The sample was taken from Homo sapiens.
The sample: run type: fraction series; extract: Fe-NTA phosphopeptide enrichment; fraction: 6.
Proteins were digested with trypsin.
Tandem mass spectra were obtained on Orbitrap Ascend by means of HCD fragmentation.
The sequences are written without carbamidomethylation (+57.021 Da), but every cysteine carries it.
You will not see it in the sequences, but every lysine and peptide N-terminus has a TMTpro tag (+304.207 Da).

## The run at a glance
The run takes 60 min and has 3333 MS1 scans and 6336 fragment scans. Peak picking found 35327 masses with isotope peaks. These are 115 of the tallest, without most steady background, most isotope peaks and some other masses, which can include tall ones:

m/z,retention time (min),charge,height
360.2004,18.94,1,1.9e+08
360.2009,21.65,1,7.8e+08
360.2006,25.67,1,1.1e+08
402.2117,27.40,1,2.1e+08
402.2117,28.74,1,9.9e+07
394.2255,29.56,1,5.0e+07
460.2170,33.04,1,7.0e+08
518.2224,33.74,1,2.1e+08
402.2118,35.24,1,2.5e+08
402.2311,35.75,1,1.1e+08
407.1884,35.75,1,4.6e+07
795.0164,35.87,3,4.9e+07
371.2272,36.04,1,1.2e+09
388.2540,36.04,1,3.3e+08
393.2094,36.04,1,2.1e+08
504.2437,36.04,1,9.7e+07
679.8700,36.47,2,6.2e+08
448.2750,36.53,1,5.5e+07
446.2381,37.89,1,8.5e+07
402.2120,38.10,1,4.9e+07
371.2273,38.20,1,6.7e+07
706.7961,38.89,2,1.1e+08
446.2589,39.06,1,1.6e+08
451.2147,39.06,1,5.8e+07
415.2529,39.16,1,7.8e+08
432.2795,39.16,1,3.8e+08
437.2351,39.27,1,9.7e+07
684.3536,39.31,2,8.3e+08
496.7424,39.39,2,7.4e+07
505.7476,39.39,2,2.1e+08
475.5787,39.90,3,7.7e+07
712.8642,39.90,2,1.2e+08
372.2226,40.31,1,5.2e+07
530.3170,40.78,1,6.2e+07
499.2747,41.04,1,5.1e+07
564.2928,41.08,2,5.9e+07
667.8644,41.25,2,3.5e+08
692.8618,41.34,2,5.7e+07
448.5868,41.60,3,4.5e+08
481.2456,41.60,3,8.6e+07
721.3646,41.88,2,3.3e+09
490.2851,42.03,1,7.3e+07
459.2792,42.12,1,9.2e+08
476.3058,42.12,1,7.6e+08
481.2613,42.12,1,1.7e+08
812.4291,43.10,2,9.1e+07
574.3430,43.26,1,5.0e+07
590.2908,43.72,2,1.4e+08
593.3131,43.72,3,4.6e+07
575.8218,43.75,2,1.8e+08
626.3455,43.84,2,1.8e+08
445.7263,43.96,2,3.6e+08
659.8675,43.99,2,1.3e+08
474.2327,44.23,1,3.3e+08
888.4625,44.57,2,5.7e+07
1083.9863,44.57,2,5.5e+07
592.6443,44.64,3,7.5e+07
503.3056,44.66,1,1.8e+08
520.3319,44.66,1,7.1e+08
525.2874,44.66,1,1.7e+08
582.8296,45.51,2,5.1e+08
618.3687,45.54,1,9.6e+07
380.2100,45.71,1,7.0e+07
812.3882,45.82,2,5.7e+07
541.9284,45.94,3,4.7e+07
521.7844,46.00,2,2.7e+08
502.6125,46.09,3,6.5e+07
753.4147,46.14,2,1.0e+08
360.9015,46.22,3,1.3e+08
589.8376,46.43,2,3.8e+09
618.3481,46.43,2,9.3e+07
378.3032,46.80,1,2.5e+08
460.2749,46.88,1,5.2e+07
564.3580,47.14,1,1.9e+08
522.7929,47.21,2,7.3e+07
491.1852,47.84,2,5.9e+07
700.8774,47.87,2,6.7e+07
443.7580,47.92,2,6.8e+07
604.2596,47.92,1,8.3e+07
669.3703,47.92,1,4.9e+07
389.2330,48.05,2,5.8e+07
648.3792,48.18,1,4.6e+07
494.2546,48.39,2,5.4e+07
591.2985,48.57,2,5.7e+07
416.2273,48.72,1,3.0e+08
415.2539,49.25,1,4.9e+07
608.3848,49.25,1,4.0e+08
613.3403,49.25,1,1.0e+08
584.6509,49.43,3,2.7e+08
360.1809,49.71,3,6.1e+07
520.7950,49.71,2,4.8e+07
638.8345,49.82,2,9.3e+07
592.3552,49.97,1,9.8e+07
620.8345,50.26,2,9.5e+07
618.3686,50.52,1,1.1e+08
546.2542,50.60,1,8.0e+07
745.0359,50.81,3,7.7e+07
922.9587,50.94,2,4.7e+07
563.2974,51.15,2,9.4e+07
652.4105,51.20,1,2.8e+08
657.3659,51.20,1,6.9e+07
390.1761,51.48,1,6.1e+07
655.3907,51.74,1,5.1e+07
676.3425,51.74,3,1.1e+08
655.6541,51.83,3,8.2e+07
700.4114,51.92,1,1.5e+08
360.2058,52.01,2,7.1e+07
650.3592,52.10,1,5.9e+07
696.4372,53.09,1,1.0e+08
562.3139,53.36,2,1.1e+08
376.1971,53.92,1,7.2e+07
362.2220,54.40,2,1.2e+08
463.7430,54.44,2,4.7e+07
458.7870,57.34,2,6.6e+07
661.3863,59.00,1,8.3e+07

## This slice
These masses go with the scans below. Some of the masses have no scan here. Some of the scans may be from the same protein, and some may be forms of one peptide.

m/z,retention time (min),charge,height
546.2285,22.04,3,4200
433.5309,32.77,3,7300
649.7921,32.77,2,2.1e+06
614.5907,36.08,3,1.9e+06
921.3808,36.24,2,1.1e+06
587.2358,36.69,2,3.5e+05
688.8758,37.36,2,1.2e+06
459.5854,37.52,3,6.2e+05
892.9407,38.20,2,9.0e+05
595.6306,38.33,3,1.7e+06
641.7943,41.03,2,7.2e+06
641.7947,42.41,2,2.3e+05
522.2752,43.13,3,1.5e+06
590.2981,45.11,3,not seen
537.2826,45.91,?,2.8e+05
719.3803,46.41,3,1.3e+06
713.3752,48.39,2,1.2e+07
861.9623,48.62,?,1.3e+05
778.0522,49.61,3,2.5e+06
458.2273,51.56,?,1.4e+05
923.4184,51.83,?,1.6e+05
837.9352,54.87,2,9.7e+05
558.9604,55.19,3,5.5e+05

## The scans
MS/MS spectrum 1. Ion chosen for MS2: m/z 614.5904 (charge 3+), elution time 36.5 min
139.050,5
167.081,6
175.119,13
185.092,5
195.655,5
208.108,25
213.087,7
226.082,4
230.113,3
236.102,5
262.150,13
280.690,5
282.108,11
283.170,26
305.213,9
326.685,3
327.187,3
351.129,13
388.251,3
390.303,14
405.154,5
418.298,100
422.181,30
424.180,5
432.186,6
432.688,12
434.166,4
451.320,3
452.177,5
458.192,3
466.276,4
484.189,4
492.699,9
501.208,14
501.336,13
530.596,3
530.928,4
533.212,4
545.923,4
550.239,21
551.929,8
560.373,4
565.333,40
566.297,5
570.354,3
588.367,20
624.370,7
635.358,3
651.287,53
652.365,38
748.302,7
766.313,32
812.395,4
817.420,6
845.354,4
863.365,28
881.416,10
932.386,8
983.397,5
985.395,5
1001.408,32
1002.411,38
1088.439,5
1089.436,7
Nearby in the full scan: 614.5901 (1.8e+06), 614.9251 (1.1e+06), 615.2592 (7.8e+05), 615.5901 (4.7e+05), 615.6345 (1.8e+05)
Assigned peaks:
ion	m/z
y1	175.12
y2	262.15
y3	422.18
y4	550.24
y5	651.29
y6	766.31
y7	863.37
y7²⁺	432.19
b1	418.30
b2	565.33
b3	652.37
b4	812.40
y3-NH3	405.15
y4-NH3	533.21
y6-H2O	748.30
y7-H2O	845.35
y8-H3PO4	932.39
b2-CH4SO	501.34
b3-CH4SO	588.37
b5-H3PO4	881.42
a1	390.30
a3	624.37
int. PD-CO	185.09
int. PD	213.09
int. TQ	230.11
tag ion	305.21
Rank 1: IM[Oxidation]SCS[Phospho]PDTQCSR
How sure: confident, 99%
Competing matches: none

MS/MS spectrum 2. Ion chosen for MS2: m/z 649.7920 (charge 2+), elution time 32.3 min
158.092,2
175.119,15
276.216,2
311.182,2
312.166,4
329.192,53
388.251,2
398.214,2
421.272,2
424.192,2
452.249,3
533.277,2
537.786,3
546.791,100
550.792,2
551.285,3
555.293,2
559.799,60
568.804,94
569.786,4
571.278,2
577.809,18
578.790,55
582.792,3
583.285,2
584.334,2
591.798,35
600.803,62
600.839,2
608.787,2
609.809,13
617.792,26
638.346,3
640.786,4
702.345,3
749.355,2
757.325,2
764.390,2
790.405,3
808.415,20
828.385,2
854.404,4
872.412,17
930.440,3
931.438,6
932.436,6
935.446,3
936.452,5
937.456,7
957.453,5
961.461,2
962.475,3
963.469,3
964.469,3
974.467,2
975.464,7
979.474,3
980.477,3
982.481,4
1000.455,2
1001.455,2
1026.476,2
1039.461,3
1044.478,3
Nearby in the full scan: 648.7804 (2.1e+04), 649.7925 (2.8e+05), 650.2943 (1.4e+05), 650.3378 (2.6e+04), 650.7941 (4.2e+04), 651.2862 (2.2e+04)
Assigned peaks:
ion	m/z
y1	175.12
y3	329.19
b1	452.25
b3	702.35
y1-NH3	158.09
y3-H2O	311.18
y3-NH3	312.17
y4-H3PO4	398.21
y7-H3PO4	749.36
b3-CH4SO	638.35
b5-H3PO4	872.41
b7-H3PO4	1026.48
p-H3PO4²⁺	600.80
p-CH4SO²⁺	617.79
p-H2O²⁺	640.79
Rank 1: M[Oxidation]SYTS[Phospho]PGR
How sure: confident, 98%
Competing matches: none

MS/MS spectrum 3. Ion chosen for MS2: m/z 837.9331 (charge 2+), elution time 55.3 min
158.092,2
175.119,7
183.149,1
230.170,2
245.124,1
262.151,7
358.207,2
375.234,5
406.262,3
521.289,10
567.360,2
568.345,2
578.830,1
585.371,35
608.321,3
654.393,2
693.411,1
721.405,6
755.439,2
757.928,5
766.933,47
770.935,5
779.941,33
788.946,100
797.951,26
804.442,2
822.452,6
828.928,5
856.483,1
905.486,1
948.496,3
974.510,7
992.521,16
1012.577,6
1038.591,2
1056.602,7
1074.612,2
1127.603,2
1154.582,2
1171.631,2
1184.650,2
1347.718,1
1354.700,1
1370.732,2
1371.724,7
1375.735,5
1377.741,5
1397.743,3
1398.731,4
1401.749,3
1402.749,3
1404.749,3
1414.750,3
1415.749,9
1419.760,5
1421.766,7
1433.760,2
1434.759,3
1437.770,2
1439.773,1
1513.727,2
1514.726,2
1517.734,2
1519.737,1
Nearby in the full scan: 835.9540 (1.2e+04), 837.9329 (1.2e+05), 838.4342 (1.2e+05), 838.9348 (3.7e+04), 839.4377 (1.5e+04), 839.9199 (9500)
Assigned peaks:
ion	m/z
y1	175.12
y2	262.15
y3	375.23
y5	585.37
y10	1154.58
b1	406.26
b2	521.29
b3	608.32
b4	721.41
b5	822.45
y1-NH3	158.09
y2-NH3	245.12
y3-NH3	358.21
y5-H2O	567.36
y5-NH3	568.35
y6-H3PO4	654.39
y7-H3PO4	755.44
y8-H3PO4	856.48
y10-H3PO4	1056.60
y11-H3PO4	1171.63
b5-H2O	804.44
b6-H2O	905.49
b7-H3PO4	992.52
a4	693.41
p-H3PO4²⁺	788.95
p-H2O²⁺	828.93
Rank 1: TDSLTTS[Phospho]PILSR
How sure: confident, 98%
Competing matches: none

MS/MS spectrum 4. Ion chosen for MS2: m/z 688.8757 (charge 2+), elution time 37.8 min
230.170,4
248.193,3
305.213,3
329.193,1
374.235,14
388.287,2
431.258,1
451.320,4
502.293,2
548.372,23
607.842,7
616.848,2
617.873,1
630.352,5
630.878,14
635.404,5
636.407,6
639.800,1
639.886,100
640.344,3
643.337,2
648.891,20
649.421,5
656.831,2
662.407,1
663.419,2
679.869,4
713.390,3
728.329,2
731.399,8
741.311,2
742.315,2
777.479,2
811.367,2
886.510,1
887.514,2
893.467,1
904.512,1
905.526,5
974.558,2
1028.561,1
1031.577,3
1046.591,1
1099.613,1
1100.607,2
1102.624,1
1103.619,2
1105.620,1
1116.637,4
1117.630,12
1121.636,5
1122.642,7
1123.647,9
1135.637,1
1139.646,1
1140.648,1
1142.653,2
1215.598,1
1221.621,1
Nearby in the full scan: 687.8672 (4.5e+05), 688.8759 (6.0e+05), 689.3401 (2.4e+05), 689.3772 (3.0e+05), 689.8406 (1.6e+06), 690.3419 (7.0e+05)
Assigned peaks:
ion	m/z
y1	451.32
y2	548.37
y3	649.42
y4	777.48
b4	728.33
b2-H3PO4	431.26
b3-H3PO4	502.29
b4-H3PO4	630.35
b5-H3PO4	731.40
b5-H2O	811.37
p-H3PO4²⁺	639.89
p-H2O²⁺	679.87
tag ion	305.21
Rank 1: S[Phospho]GAQTPK
How sure: confident, 99%
Competing matches: none

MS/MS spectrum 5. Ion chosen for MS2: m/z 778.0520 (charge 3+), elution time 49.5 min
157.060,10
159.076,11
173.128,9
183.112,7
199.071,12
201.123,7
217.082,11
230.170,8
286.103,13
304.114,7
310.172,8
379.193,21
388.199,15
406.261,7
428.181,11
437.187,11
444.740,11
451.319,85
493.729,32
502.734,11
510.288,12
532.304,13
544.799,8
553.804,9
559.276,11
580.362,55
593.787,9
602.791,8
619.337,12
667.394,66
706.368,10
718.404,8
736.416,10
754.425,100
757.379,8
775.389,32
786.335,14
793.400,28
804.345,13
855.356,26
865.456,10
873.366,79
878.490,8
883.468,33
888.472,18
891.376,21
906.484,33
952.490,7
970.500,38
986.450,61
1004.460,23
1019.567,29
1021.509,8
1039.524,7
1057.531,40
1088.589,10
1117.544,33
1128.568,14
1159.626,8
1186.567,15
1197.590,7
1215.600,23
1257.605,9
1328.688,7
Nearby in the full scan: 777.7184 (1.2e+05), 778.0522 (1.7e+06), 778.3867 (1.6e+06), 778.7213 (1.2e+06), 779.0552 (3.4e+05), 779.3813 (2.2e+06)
Assigned peaks:
ion	m/z
y1	451.32
y2	580.36
y3	667.39
y4	754.43
y5	883.47
y6	970.50
y7	1057.53
y8	1128.57
y9	1215.60
y10	1328.69
b1	406.26
b5	804.35
b6	891.38
b7	1004.46
b8	1117.54
y4-H2O	736.42
y5-H2O	865.46
y6-H2O	952.49
y7-H2O	1039.52
y9-H2O	1197.59
b3-H3PO4	532.30
b4-H3PO4	619.34
b5-H3PO4	706.37
b5-H2O	786.34
b6-H3PO4	793.40
b6-H2O	873.37
b7-H3PO4	906.48
b7-H2O	986.45
b8-H3PO4	1019.57
b9-H2O	1186.57
b10-H2O	1257.61
int. SA	159.08
int. SI-CO	173.13
int. SI-H2O	183.11
int. SE-H2O	199.07
int. SI	201.12
int. SE	217.08
int. SSE-H2O	286.10
int. SSE	304.11
Rank 1: TGS[Phospho]SSSILSASSESSEK
How sure: probable, 95%
Competing matches: none

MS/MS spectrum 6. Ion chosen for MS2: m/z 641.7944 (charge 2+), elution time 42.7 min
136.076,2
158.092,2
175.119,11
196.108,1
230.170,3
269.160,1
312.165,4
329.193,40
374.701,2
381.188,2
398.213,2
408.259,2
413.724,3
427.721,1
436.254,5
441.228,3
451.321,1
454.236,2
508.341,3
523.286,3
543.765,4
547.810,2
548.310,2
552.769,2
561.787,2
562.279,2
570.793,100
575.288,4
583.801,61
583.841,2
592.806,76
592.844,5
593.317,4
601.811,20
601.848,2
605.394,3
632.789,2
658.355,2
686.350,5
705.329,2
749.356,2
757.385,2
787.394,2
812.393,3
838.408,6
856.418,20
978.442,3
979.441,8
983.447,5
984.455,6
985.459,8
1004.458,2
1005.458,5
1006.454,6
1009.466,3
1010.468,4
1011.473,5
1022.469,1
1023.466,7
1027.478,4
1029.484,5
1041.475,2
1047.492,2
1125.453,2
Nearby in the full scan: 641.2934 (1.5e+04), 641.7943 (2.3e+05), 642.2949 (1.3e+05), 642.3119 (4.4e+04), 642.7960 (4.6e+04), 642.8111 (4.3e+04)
Relative to scan 2, the neutral mass is about 16.00 Da lighter. Shared peaks include that scan's y1 and y3. Moved by the same mass: that scan's b1 to 436.25, b3 to 686.35.
Assigned peaks:
ion	m/z
y1	175.12
y3	329.19
b1	436.25
b2	523.29
b3	686.35
b4	787.39
y1-NH3	158.09
y3-NH3	312.17
y4-H3PO4	398.21
y7-H3PO4	749.36
b5-H3PO4	856.42
a1	408.26
a3	658.36
p-H3PO4²⁺	592.81
p-H2O²⁺	632.79
immonium Y	136.08
Rank 1: MSYTS[Phospho]PGR
How sure: confident, 99%
Competing matches: none

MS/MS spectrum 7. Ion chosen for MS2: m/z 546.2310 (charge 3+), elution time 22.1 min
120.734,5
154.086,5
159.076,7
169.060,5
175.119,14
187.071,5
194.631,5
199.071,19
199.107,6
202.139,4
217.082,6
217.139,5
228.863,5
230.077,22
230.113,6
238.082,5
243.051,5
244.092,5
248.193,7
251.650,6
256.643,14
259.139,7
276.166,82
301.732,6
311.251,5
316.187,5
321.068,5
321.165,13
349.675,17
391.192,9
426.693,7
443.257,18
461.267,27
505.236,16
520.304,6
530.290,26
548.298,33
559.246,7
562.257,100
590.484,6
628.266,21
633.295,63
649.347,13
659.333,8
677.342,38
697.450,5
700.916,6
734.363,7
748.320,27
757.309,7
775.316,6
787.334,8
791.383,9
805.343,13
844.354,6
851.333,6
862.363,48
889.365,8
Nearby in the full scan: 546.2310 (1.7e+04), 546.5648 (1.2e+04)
Assigned peaks:
ion	m/z
y1	175.12
y2	276.17
y3	391.19
y4	505.24
y5	562.26
y6	633.30
y7	748.32
y8	805.34
y9	862.36
b2	559.25
b4	775.32
b6	889.37
y2-NH3	259.14
y8-H2O	787.33
y9-H2O	844.35
b2-H3PO4	461.27
b3-H3PO4	548.30
b3-H2O	628.27
b4-H3PO4	677.34
b4-H2O	757.31
b5-H3PO4	734.36
b6-H3PO4	791.38
int. EG-CO	159.08
int. EG-H2O	169.06
int. EG	187.07
int. SE-H2O	199.07
int. SE	217.08
int. ND	230.08
int. EGG	244.09
Rank 1: S[Phospho]SSEGGDAGNDTR
How sure: possible, 60%
Competing matches: SS[Phospho]SEGGDAGNDTR, unlikely, 35%

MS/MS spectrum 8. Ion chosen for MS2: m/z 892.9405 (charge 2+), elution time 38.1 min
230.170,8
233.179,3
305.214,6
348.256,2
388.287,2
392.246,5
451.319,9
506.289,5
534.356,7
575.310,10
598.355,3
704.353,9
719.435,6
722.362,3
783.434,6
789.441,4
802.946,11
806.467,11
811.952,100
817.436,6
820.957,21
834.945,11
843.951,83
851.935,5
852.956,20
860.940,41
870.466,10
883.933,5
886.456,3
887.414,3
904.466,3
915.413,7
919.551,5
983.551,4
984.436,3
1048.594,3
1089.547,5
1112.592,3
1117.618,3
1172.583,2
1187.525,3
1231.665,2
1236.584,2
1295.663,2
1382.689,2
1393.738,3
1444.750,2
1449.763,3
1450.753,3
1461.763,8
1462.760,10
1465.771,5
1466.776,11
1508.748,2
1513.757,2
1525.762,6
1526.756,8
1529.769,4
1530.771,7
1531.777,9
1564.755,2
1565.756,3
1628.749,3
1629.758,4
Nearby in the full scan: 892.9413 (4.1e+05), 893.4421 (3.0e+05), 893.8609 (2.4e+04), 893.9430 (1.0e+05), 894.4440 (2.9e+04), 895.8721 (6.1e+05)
Assigned peaks:
ion	m/z
y1	451.32
y2	598.36
y4	783.43
y5	870.47
y6	983.55
y7	1112.59
b1	392.25
b2	506.29
b5	915.41
b8	1187.53
y2-CH4SO	534.36
y4-CH4SO	719.44
y5-CH4SO	806.47
y6-CH4SO	919.55
y7-CH4SO	1048.59
y9-H3PO4	1295.66
b3-H3PO4	575.31
b4-H3PO4	704.35
b5-H3PO4	817.44
b6-H3PO4	904.47
b6-H2O	984.44
b8-H3PO4	1089.55
b9-H3PO4	1236.58
a5	887.41
p-H3PO4²⁺	843.95
p-CH4SO²⁺	860.94
p-H2O²⁺	883.93
tag ion	305.21
Rank 1: SNS[Phospho]EISGQM[Oxidation]K
How sure: confident, 99%
Competing matches: none

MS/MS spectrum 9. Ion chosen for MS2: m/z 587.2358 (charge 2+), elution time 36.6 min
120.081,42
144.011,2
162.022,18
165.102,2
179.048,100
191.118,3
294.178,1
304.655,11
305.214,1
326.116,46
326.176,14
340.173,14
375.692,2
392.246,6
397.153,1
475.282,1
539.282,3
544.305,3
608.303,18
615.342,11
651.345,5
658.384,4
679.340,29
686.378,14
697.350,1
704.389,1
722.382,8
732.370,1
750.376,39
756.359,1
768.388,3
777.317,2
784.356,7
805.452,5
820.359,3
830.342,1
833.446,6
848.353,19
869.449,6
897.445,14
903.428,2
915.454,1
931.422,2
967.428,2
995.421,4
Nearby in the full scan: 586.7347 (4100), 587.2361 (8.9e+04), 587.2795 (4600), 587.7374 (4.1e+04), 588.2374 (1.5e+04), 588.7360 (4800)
Assigned peaks:
ion	m/z
y1	179.05
y2	326.12
y3	397.15
b1	392.25
b2	539.28
b4	777.32
b5	848.35
b6	995.42
b2-CH4SO	475.28
b3-H3PO4	608.30
b4-H3PO4	679.34
b5-H3PO4	750.38
b5-CH4SO	784.36
b5-H2O	830.34
b6-H3PO4	897.45
b6-CH4SO	931.42
a5	820.36
a6	967.43
immonium F	120.08
tag ion	305.21
Rank 1: SM[Oxidation]S[Phospho]AAFC
How sure: confident, 99%
Competing matches: none

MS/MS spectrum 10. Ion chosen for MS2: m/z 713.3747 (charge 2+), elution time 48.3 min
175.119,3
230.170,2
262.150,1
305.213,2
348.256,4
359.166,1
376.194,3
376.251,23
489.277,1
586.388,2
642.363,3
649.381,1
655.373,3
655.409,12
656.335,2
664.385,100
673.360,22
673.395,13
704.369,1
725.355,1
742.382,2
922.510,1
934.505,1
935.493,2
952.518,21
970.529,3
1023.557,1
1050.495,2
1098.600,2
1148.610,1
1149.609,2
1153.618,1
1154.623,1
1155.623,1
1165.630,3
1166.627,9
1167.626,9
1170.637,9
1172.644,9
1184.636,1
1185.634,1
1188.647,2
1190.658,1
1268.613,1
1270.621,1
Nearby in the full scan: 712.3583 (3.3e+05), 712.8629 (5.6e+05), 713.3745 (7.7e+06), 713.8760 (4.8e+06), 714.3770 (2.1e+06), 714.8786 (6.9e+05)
Assigned peaks:
ion	m/z
y1	175.12
y2	262.15
y3	376.19
y4	489.28
y6	673.36
y9	1050.50
b1	376.25
b3	586.39
y3-NH3	359.17
y6-NH3	656.34
y7-H3PO4	742.38
y9-H3PO4	952.52
b4-H3PO4	655.41
a1	348.26
p-H3PO4²⁺	664.39
p-H2O²⁺	704.37
tag ion	305.21
Rank 1: APLS[Phospho]PSLNSR
How sure: confident, 99%
Competing matches: none

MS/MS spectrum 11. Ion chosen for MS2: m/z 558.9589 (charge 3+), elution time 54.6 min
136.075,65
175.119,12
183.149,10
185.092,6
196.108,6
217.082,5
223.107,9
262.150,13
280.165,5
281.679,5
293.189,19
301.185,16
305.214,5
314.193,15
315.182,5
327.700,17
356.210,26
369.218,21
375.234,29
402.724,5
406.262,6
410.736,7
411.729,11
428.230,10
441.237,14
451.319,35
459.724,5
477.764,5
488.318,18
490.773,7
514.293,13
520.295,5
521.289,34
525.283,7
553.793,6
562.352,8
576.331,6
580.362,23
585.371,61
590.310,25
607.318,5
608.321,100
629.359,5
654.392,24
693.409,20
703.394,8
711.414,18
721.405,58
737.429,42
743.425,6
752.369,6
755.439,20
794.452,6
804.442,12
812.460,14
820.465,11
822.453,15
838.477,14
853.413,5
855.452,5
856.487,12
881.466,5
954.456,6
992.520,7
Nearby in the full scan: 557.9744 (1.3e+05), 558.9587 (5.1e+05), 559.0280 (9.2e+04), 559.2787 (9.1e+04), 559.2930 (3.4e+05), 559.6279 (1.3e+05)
Same neutral mass as scan 3, at another charge. Recurring here: that scan's b2, b3, b4, b5, y1, y2, y3 and y5.
Assigned peaks:
ion	m/z
y1	175.12
y2	262.15
y3	375.23
y4	488.32
y5	585.37
y5²⁺	293.19
y6	752.37
y7	853.41
y8	954.46
b1	406.26
b2	521.29
b3	608.32
b4	721.41
b5	822.45
y6-H3PO4	654.39
y6-H3PO4²⁺	327.70
y7-H3PO4	755.44
y8-H3PO4	856.49
b3-H2O	590.31
b4-H2O	703.39
b5-H2O	804.44
b7-H3PO4	992.52
a4	693.41
a5	794.45
tag ion	305.21
Rank 1: TDSLTTS[Phospho]PILSR
How sure: confident, 99%
Competing matches: none

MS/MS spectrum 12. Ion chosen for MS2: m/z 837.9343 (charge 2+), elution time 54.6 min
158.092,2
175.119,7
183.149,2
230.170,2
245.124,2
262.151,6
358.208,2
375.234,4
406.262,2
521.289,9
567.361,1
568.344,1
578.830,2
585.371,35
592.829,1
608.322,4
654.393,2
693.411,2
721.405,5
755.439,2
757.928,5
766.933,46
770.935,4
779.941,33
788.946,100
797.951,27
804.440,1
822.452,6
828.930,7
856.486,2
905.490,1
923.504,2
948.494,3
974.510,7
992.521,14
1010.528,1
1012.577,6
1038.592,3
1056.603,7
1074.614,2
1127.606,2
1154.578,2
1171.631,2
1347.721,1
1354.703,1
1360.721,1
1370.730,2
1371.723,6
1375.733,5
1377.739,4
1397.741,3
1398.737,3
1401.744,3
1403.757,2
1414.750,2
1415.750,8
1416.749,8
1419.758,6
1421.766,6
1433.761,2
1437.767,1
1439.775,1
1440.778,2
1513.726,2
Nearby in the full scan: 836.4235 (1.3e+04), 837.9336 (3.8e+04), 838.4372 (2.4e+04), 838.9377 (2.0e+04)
Same neutral mass as scan 11, in a different charge state and at about the same time. The peaks in common include scan 11's b2, b3, b4, b5, y1, y2, y3 and y5.
Assigned peaks:
ion	m/z
y1	175.12
y2	262.15
y3	375.23
y5	585.37
y10	1154.58
b1	406.26
b2	521.29
b3	608.32
b4	721.41
b5	822.45
b6	923.50
y1-NH3	158.09
y2-NH3	245.12
y3-NH3	358.21
y5-H2O	567.36
y5-NH3	568.34
y6-H3PO4	654.39
y7-H3PO4	755.44
y8-H3PO4	856.49
y10-H3PO4	1056.60
y11-H3PO4	1171.63
b5-H2O	804.44
b6-H2O	905.49
b7-H3PO4	992.52
a4	693.41
p-H3PO4²⁺	788.95
p-H2O²⁺	828.93
Rank 1: TDSLTTS[Phospho]PILSR
How sure: confident, 99%
Competing matches: none

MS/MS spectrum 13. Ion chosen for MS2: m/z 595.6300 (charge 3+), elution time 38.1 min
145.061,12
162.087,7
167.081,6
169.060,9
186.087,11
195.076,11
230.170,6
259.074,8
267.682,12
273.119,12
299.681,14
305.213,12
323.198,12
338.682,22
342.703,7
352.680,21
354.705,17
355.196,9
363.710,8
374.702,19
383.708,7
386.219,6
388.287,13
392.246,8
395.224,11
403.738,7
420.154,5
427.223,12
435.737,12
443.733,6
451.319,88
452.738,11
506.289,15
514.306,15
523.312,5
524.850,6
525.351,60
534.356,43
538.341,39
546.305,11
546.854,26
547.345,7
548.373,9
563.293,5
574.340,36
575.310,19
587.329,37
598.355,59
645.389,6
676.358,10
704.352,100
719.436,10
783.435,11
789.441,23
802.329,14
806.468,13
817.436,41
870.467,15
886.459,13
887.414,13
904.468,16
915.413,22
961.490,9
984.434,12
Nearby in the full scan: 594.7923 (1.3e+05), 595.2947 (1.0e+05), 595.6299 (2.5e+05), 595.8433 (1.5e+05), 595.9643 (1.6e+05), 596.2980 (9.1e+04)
The same neutral mass as scan 8, at another charge and at about the same time. The peaks in common include that scan's b1, b2, b5, y1, y2, y4 and y5.
Assigned peaks:
ion	m/z
y1	451.32
y2	598.36
y2²⁺	299.68
y3²⁺	363.71
y4	783.44
y5	870.47
y5²⁺	435.74
b1	392.25
b2	506.29
b4	802.33
b5	915.41
y2-CH4SO	534.36
y2-CH4SO²⁺	267.68
y3-NH3²⁺	355.20
y4-CH4SO	719.44
y4-NH3²⁺	383.71
y5-CH4SO	806.47
y5-CH4SO²⁺	403.74
y5-NH3²⁺	427.22
b3-H3PO4	575.31
b4-H3PO4	704.35
b5-H3PO4	817.44
b6-H3PO4	904.47
b6-H2O	984.43
b7-H3PO4	961.49
a5	887.41
int. SG	145.06
int. GQ	186.09
int. SGQ	273.12
int. SGQM[Oxidation]	420.15
tag ion	305.21
Rank 1: SNS[Phospho]EISGQM[Oxidation]K
How sure: confident, 99%
Competing matches: none

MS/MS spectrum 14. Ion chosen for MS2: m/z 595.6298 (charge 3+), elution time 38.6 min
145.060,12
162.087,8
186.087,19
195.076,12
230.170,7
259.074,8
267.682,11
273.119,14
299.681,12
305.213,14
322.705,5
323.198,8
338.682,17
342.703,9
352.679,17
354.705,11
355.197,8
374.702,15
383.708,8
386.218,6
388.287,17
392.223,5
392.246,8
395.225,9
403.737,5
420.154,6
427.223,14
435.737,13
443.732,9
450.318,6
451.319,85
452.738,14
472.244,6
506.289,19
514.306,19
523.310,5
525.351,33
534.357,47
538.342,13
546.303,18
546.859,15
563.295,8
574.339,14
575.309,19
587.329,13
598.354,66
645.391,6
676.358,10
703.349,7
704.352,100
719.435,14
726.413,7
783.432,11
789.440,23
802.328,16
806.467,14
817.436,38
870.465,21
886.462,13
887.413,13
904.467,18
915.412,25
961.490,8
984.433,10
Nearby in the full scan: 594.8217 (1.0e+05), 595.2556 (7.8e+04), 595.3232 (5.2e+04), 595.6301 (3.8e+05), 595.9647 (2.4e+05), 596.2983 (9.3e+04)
The same precursor as scan 13 and at about the same time. Recurring here: scan 13's b4, b5, y1, y2, y2²⁺, y4, y5 and y5²⁺.
Assigned peaks:
ion	m/z
y1	451.32
y2	598.35
y2²⁺	299.68
y3	726.41
y4	783.43
y4²⁺	392.22
y5	870.47
y5²⁺	435.74
b1	392.25
b2	506.29
b4	802.33
b5	915.41
y2-CH4SO	534.36
y2-CH4SO²⁺	267.68
y3-NH3²⁺	355.20
y4-CH4SO	719.44
y4-NH3²⁺	383.71
y5-CH4SO	806.47
y5-CH4SO²⁺	403.74
y5-NH3²⁺	427.22
b3-H3PO4	575.31
b4-H3PO4	704.35
b5-H3PO4	817.44
b6-H3PO4	904.47
b6-H2O	984.43
b7-H3PO4	961.49
a5	887.41
int. SG	145.06
int. GQ	186.09
int. SGQ	273.12
int. SGQM[Oxidation]	420.15
tag ion	305.21
Rank 1: SNS[Phospho]EISGQM[Oxidation]K
How sure: confident, 99%
Competing matches: none

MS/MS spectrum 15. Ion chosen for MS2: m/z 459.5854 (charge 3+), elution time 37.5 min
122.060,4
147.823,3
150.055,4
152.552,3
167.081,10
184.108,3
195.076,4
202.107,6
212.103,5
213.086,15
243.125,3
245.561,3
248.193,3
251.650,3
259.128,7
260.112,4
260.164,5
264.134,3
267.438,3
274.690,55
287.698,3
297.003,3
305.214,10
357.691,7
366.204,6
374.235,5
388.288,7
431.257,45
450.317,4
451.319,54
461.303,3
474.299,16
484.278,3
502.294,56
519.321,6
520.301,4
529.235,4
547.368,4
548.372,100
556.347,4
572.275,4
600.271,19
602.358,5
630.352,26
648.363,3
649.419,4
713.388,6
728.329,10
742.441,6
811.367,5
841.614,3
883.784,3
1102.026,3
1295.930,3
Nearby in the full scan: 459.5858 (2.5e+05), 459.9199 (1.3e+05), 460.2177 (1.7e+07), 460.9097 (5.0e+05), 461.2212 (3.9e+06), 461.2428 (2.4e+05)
Same neutral mass as scan 4, in a different charge state and at about the same time. Recurring here: scan 4's b4, y1, y2 and y3.
Assigned peaks:
ion	m/z
y1	451.32
y2	548.37
y2²⁺	274.69
y3	649.42
b2	529.24
b3	600.27
b4	728.33
b2-H3PO4	431.26
b3-H3PO4	502.29
b4-H3PO4	630.35
b5-H2O	811.37
a3	572.28
tag ion	305.21
Rank 1: S[Phospho]GAQTPK
How sure: confident, 99%
Competing matches: none

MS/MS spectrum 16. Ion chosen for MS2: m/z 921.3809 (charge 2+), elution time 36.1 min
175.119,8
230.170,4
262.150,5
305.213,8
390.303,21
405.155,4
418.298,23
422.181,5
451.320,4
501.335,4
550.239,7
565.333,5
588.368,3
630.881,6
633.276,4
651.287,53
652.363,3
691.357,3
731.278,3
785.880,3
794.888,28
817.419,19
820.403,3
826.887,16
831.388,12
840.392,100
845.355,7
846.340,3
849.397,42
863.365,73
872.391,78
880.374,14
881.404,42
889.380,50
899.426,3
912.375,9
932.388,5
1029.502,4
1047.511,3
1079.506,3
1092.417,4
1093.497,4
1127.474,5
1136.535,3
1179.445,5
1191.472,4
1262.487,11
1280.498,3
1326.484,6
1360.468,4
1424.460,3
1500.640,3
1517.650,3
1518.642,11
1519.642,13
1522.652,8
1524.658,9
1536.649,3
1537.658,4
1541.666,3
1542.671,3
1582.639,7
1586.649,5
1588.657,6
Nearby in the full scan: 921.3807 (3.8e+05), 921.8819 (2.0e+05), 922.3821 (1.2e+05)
The same neutral mass as scan 1, at another charge and at about the same time. Shared peaks include that scan's b2, b3, y1, y2, y3, y4, y5 and y7.
Assigned peaks:
ion	m/z
y1	175.12
y2	262.15
y3	422.18
y4	550.24
y5	651.29
y7	863.37
y11	1424.46
b1	418.30
b2	565.33
b3	652.36
b7	1191.47
y3-NH3	405.16
y5-H2O	633.28
y7-H2O	845.36
y7-NH3	846.34
y8-H3PO4	932.39
y9-H3PO4	1092.42
y10-H3PO4	1179.45
y11-H3PO4	1326.48
y11-CH4SO	1360.47
b2-CH4SO	501.34
b3-CH4SO	588.37
b7-H3PO4	1093.50
b7-CH4SO	1127.47
a1	390.30
p-H3PO4²⁺	872.39
p-CH4SO²⁺	889.38
p-H2O²⁺	912.38
tag ion	305.21
Rank 1: IM[Oxidation]SCS[Phospho]PDTQCSR
How sure: confident, 99%
Competing matches: none

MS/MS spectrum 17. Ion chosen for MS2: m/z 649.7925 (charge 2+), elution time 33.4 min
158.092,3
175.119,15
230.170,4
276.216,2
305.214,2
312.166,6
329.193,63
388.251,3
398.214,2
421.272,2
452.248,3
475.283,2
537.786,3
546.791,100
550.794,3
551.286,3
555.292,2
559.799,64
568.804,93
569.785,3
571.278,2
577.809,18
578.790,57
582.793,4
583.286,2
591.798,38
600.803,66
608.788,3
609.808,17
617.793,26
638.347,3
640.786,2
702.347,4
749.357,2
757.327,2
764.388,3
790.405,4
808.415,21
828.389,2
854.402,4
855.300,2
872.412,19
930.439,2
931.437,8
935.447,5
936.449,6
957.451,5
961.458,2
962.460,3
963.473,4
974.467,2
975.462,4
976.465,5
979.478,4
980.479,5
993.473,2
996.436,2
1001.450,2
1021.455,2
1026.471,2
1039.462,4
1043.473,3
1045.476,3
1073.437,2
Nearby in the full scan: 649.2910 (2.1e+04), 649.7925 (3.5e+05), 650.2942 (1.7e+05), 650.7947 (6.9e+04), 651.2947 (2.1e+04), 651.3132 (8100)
The same precursor as scan 2. The peaks in common include scan 2's b1, b3, y1 and y3.
Assigned peaks:
ion	m/z
y1	175.12
y3	329.19
b1	452.25
b3	702.35
y1-NH3	158.09
y3-NH3	312.17
y4-H3PO4	398.21
y7-H3PO4	749.36
b2-CH4SO	475.28
b3-CH4SO	638.35
b5-H3PO4	872.41
b7-H3PO4	1026.47
p-H3PO4²⁺	600.80
p-CH4SO²⁺	617.79
p-H2O²⁺	640.79
tag ion	305.21
Rank 1: M[Oxidation]SYTS[Phospho]PGR
How sure: probable, 95%
Competing matches: none

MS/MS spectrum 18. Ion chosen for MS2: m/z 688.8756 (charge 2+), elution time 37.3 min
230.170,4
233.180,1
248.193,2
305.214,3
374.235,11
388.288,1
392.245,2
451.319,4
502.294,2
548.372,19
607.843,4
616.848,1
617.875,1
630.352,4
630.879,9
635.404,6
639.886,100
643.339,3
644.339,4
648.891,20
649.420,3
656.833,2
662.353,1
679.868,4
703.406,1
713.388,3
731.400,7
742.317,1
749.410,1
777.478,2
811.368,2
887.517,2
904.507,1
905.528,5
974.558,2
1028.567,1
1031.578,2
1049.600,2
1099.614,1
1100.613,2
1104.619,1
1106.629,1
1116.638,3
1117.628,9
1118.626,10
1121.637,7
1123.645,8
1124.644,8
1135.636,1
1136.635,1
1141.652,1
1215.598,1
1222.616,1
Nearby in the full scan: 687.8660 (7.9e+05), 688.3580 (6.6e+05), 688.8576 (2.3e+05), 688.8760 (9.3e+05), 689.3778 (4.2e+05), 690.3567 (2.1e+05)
Same precursor as scan 4 and at about the same time. Recurring here: that scan's y1, y2, y3 and y4.
Assigned peaks:
ion	m/z
y1	451.32
y2	548.37
y3	649.42
y4	777.48
y6	905.53
b3-H3PO4	502.29
b4-H3PO4	630.35
b5-H3PO4	731.40
b5-H2O	811.37
p-H3PO4²⁺	639.89
p-H2O²⁺	679.87
tag ion	305.21
Rank 1: S[Phospho]GAQTPK
How sure: confident, 99%
Competing matches: none

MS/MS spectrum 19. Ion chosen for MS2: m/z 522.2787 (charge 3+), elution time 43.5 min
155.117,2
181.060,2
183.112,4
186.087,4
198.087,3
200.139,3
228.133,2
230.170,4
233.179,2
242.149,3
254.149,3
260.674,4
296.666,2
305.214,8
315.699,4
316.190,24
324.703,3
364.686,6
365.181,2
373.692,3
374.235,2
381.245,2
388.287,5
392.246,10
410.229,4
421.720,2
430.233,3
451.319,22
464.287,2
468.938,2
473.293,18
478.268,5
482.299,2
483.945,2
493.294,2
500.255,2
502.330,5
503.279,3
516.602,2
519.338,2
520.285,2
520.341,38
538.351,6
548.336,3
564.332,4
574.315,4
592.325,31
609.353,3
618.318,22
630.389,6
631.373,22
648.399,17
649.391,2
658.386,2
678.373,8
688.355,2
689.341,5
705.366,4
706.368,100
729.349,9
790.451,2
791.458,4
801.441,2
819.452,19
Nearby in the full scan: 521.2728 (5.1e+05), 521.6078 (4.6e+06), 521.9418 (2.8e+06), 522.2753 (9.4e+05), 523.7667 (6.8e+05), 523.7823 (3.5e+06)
Assigned peaks:
ion	m/z
y1	451.32
y2	618.32
y3²⁺	373.69
y4²⁺	430.23
b1	392.25
b3	592.33
b4	706.37
b5	819.45
y2-H3PO4	520.34
y2-H3PO4²⁺	260.67
y3-H3PO4	648.40
y3-NH3	729.35
y3-H3PO4²⁺	324.70
y3-H2O²⁺	364.69
y3-NH3²⁺	365.18
y4-H3PO4²⁺	381.25
y4-NH3²⁺	421.72
b2-H2O	503.28
b3-H2O	574.32
b4-H2O	688.36
b4-NH3	689.34
b5-H2O	801.44
a2	493.29
a3	564.33
a4	678.37
a5	791.46
p-NH3³⁺	516.60
int. AN	186.09
int. NL-CO	200.14
int. NL	228.13
int. LQ	242.15
tag ion	305.21
Rank 1: SEANLQS[Phospho]K
How sure: confident, 99%
Competing matches: none

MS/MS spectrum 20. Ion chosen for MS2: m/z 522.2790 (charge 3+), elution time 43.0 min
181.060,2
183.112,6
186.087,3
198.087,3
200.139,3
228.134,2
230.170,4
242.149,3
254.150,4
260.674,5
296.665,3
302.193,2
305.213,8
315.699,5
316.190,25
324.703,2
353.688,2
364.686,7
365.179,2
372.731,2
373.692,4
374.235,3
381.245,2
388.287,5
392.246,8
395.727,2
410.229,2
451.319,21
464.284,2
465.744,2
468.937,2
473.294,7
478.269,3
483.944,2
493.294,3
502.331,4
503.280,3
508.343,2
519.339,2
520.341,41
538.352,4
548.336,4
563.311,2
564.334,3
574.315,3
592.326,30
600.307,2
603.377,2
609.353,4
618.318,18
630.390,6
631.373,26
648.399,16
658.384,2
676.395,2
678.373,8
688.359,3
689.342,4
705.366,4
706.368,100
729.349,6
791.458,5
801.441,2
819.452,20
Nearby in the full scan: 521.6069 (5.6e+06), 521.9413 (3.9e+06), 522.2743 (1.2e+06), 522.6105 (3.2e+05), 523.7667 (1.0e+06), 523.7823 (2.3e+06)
The same precursor as scan 19 and at about the same time. Shared peaks include scan 19's b1, b3, b4, b5, y1, y2 and y3²⁺.
Assigned peaks:
ion	m/z
y1	451.32
y2	618.32
y3²⁺	373.69
b1	392.25
b3	592.33
b4	706.37
b5	819.45
y2-H3PO4	520.34
y2-H2O	600.31
y2-H3PO4²⁺	260.67
y3-H3PO4	648.40
y3-NH3	729.35
y3-H3PO4²⁺	324.70
y3-H2O²⁺	364.69
y3-NH3²⁺	365.18
y4-H3PO4²⁺	381.25
b2-H2O	503.28
b3-H2O	574.32
b4-H2O	688.36
b4-NH3	689.34
b5-H2O	801.44
a2	493.29
a3	564.33
a4	678.37
a5	791.46
int. AN	186.09
int. NL-CO	200.14
int. NL	228.13
int. LQ	242.15
tag ion	305.21
Rank 1: SEANLQS[Phospho]K
How sure: confident, 99%
Competing matches: none

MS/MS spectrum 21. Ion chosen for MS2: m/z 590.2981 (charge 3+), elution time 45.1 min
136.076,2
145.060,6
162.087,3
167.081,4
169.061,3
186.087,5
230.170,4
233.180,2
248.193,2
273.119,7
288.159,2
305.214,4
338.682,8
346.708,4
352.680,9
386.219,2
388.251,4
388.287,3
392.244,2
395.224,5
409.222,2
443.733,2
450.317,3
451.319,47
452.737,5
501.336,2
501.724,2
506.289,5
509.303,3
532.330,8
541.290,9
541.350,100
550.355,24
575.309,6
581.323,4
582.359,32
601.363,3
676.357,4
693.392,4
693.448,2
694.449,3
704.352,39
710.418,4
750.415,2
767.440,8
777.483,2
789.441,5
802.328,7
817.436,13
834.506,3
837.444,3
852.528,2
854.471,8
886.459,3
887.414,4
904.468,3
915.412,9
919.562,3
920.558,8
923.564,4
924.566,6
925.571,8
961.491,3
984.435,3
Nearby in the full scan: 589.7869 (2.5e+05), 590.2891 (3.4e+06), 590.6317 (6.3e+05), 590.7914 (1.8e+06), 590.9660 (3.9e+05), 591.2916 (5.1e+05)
Against scan 8, the neutral mass is about 15.99 Da lighter. Recurring here: scan 8's b1, b2, b5 and y1. Shifted by that mass: that scan's y2 to 582.36, y4 to 767.44, y5 to 854.47.
Assigned peaks:
ion	m/z
y1	451.32
y2	582.36
y3	710.42
y4	767.44
y5	854.47
b1	392.24
b2	506.29
b4	802.33
b5	915.41
y3-NH3	693.39
y4-NH3	750.42
y5-NH3	837.44
b3-H3PO4	575.31
b4-H3PO4	704.35
b5-H3PO4	817.44
b6-H3PO4	904.47
b6-H2O	984.44
b7-H3PO4	961.49
a5	887.41
int. SGQ	273.12
tag ion	305.21
Rank 1: SNS[Phospho]EISGQMK
How sure: confident, 99%
Competing matches: none

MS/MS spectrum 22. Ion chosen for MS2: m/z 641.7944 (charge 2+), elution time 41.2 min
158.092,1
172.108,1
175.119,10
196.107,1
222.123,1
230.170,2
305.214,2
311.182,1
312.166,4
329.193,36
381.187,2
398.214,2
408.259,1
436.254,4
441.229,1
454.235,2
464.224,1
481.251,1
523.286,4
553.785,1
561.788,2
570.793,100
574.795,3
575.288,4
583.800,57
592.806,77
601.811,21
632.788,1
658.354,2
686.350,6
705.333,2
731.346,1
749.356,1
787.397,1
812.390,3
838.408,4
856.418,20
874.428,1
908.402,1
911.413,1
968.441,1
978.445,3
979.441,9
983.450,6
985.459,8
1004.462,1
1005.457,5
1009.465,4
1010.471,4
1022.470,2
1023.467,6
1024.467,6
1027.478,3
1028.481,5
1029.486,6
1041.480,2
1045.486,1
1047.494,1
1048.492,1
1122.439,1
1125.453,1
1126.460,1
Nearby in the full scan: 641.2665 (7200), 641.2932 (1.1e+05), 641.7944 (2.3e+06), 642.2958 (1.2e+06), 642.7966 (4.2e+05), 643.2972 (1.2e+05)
The same precursor as scan 6. Recurring here: that scan's b1, b2, b3, b4, y1 and y3.
Assigned peaks:
ion	m/z
y1	175.12
y3	329.19
b1	436.25
b2	523.29
b3	686.35
b4	787.40
y1-NH3	158.09
y3-H2O	311.18
y3-NH3	312.17
y4-H3PO4	398.21
y7-H3PO4	749.36
b5-H3PO4	856.42
a1	408.26
a3	658.35
p-H3PO4²⁺	592.81
p-H2O²⁺	632.79
tag ion	305.21
Rank 1: MSYTS[Phospho]PGR
How sure: confident, 99%
Competing matches: none

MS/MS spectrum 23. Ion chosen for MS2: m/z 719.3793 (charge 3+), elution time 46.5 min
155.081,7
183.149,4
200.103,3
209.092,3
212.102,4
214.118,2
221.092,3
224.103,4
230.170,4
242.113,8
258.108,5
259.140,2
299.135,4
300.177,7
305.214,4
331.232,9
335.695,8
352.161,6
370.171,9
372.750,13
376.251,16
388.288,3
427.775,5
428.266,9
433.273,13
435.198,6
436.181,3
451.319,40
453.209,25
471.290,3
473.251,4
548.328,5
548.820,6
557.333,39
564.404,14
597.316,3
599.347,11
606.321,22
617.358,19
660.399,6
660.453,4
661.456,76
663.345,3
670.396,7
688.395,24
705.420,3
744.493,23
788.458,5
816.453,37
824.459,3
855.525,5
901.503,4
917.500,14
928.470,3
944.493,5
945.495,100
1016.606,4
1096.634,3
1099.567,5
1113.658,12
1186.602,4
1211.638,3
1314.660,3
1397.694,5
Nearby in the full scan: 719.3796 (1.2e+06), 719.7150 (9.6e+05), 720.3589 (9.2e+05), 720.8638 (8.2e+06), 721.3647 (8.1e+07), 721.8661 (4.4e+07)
Assigned peaks:
ion	m/z
y1	451.32
y2	564.40
y3	661.46
y3²⁺	331.23
y8	1211.64
y8²⁺	606.32
b1	376.25
b2	433.27
b4	617.36
b5	688.40
b6	816.45
b7	945.50
b9	1099.57
b10	1186.60
b11	1314.66
y4-H3PO4	744.49
y4-H2O	824.46
y4-H3PO4²⁺	372.75
y7-H3PO4	1016.61
y8-H3PO4	1113.66
y8-H3PO4²⁺	557.33
y8-H2O²⁺	597.32
b4-H2O	599.35
b7-NH3	928.47
b12-H3PO4	1397.69
a5	660.40
a6	788.46
a7	917.50
int. GP	155.08
int. AQ	200.10
int. GPS-H2O	224.10
int. GPS	242.11
int. QE	258.11
int. PGSQ	370.17
tag ion	305.21
Rank 1: AGPSAQEPGSQT[Phospho]PLK
How sure: confident, 99%
Competing matches: none

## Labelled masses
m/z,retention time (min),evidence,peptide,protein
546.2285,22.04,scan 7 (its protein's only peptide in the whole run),S[Phospho]SSEGGDAGNDTR (site uncertain),HDGFL3 (rests on one peptide)
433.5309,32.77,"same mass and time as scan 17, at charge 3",M[Oxidation]SYTS[Phospho]PGR,APC
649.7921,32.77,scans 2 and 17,M[Oxidation]SYTS[Phospho]PGR,APC
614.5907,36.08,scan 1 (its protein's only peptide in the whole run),IM[Oxidation]SCS[Phospho]PDTQCSR,UBE2O (rests on one peptide)
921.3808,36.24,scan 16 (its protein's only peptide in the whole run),IM[Oxidation]SCS[Phospho]PDTQCSR,UBE2O (rests on one peptide)
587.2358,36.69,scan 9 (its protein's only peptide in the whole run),SM[Oxidation]S[Phospho]AAFC,RIN1 (rests on one peptide)
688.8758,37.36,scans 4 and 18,S[Phospho]GAQTPK,APC
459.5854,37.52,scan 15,S[Phospho]GAQTPK,APC
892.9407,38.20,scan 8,SNS[Phospho]EISGQM[Oxidation]K,APC
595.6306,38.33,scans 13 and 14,SNS[Phospho]EISGQM[Oxidation]K,APC
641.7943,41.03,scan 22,MSYTS[Phospho]PGR,APC
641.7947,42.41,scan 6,MSYTS[Phospho]PGR,APC
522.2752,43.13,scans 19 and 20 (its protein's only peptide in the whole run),SEANLQS[Phospho]K,P2RY1 (rests on one peptide)
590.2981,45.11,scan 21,SNS[Phospho]EISGQMK,APC
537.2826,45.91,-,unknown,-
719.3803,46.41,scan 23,AGPSAQEPGSQT[Phospho]PLK,SPAG9
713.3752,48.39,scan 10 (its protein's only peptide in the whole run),APLS[Phospho]PSLNSR,FBXO42 (rests on one peptide)
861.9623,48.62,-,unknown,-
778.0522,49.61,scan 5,TGS[Phospho]SSSILSASSESSEK,APC
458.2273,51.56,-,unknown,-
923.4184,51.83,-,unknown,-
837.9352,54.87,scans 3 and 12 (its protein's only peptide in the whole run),TDSLTTS[Phospho]PILSR,INTU (rests on one peptide)
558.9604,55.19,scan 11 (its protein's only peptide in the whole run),TDSLTTS[Phospho]PILSR,INTU (rests on one peptide)

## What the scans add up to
- Scans 2, 4, 5, 6, 8, 13, 14, 15, 17, 18, 21 and 22: 4 peptides of Adenomatous polyposis coli protein (APC, P25054). These scans cover residues 1364-1370, 2205-2214, 2364-2371 and 2567-2583 of its 2843 residues.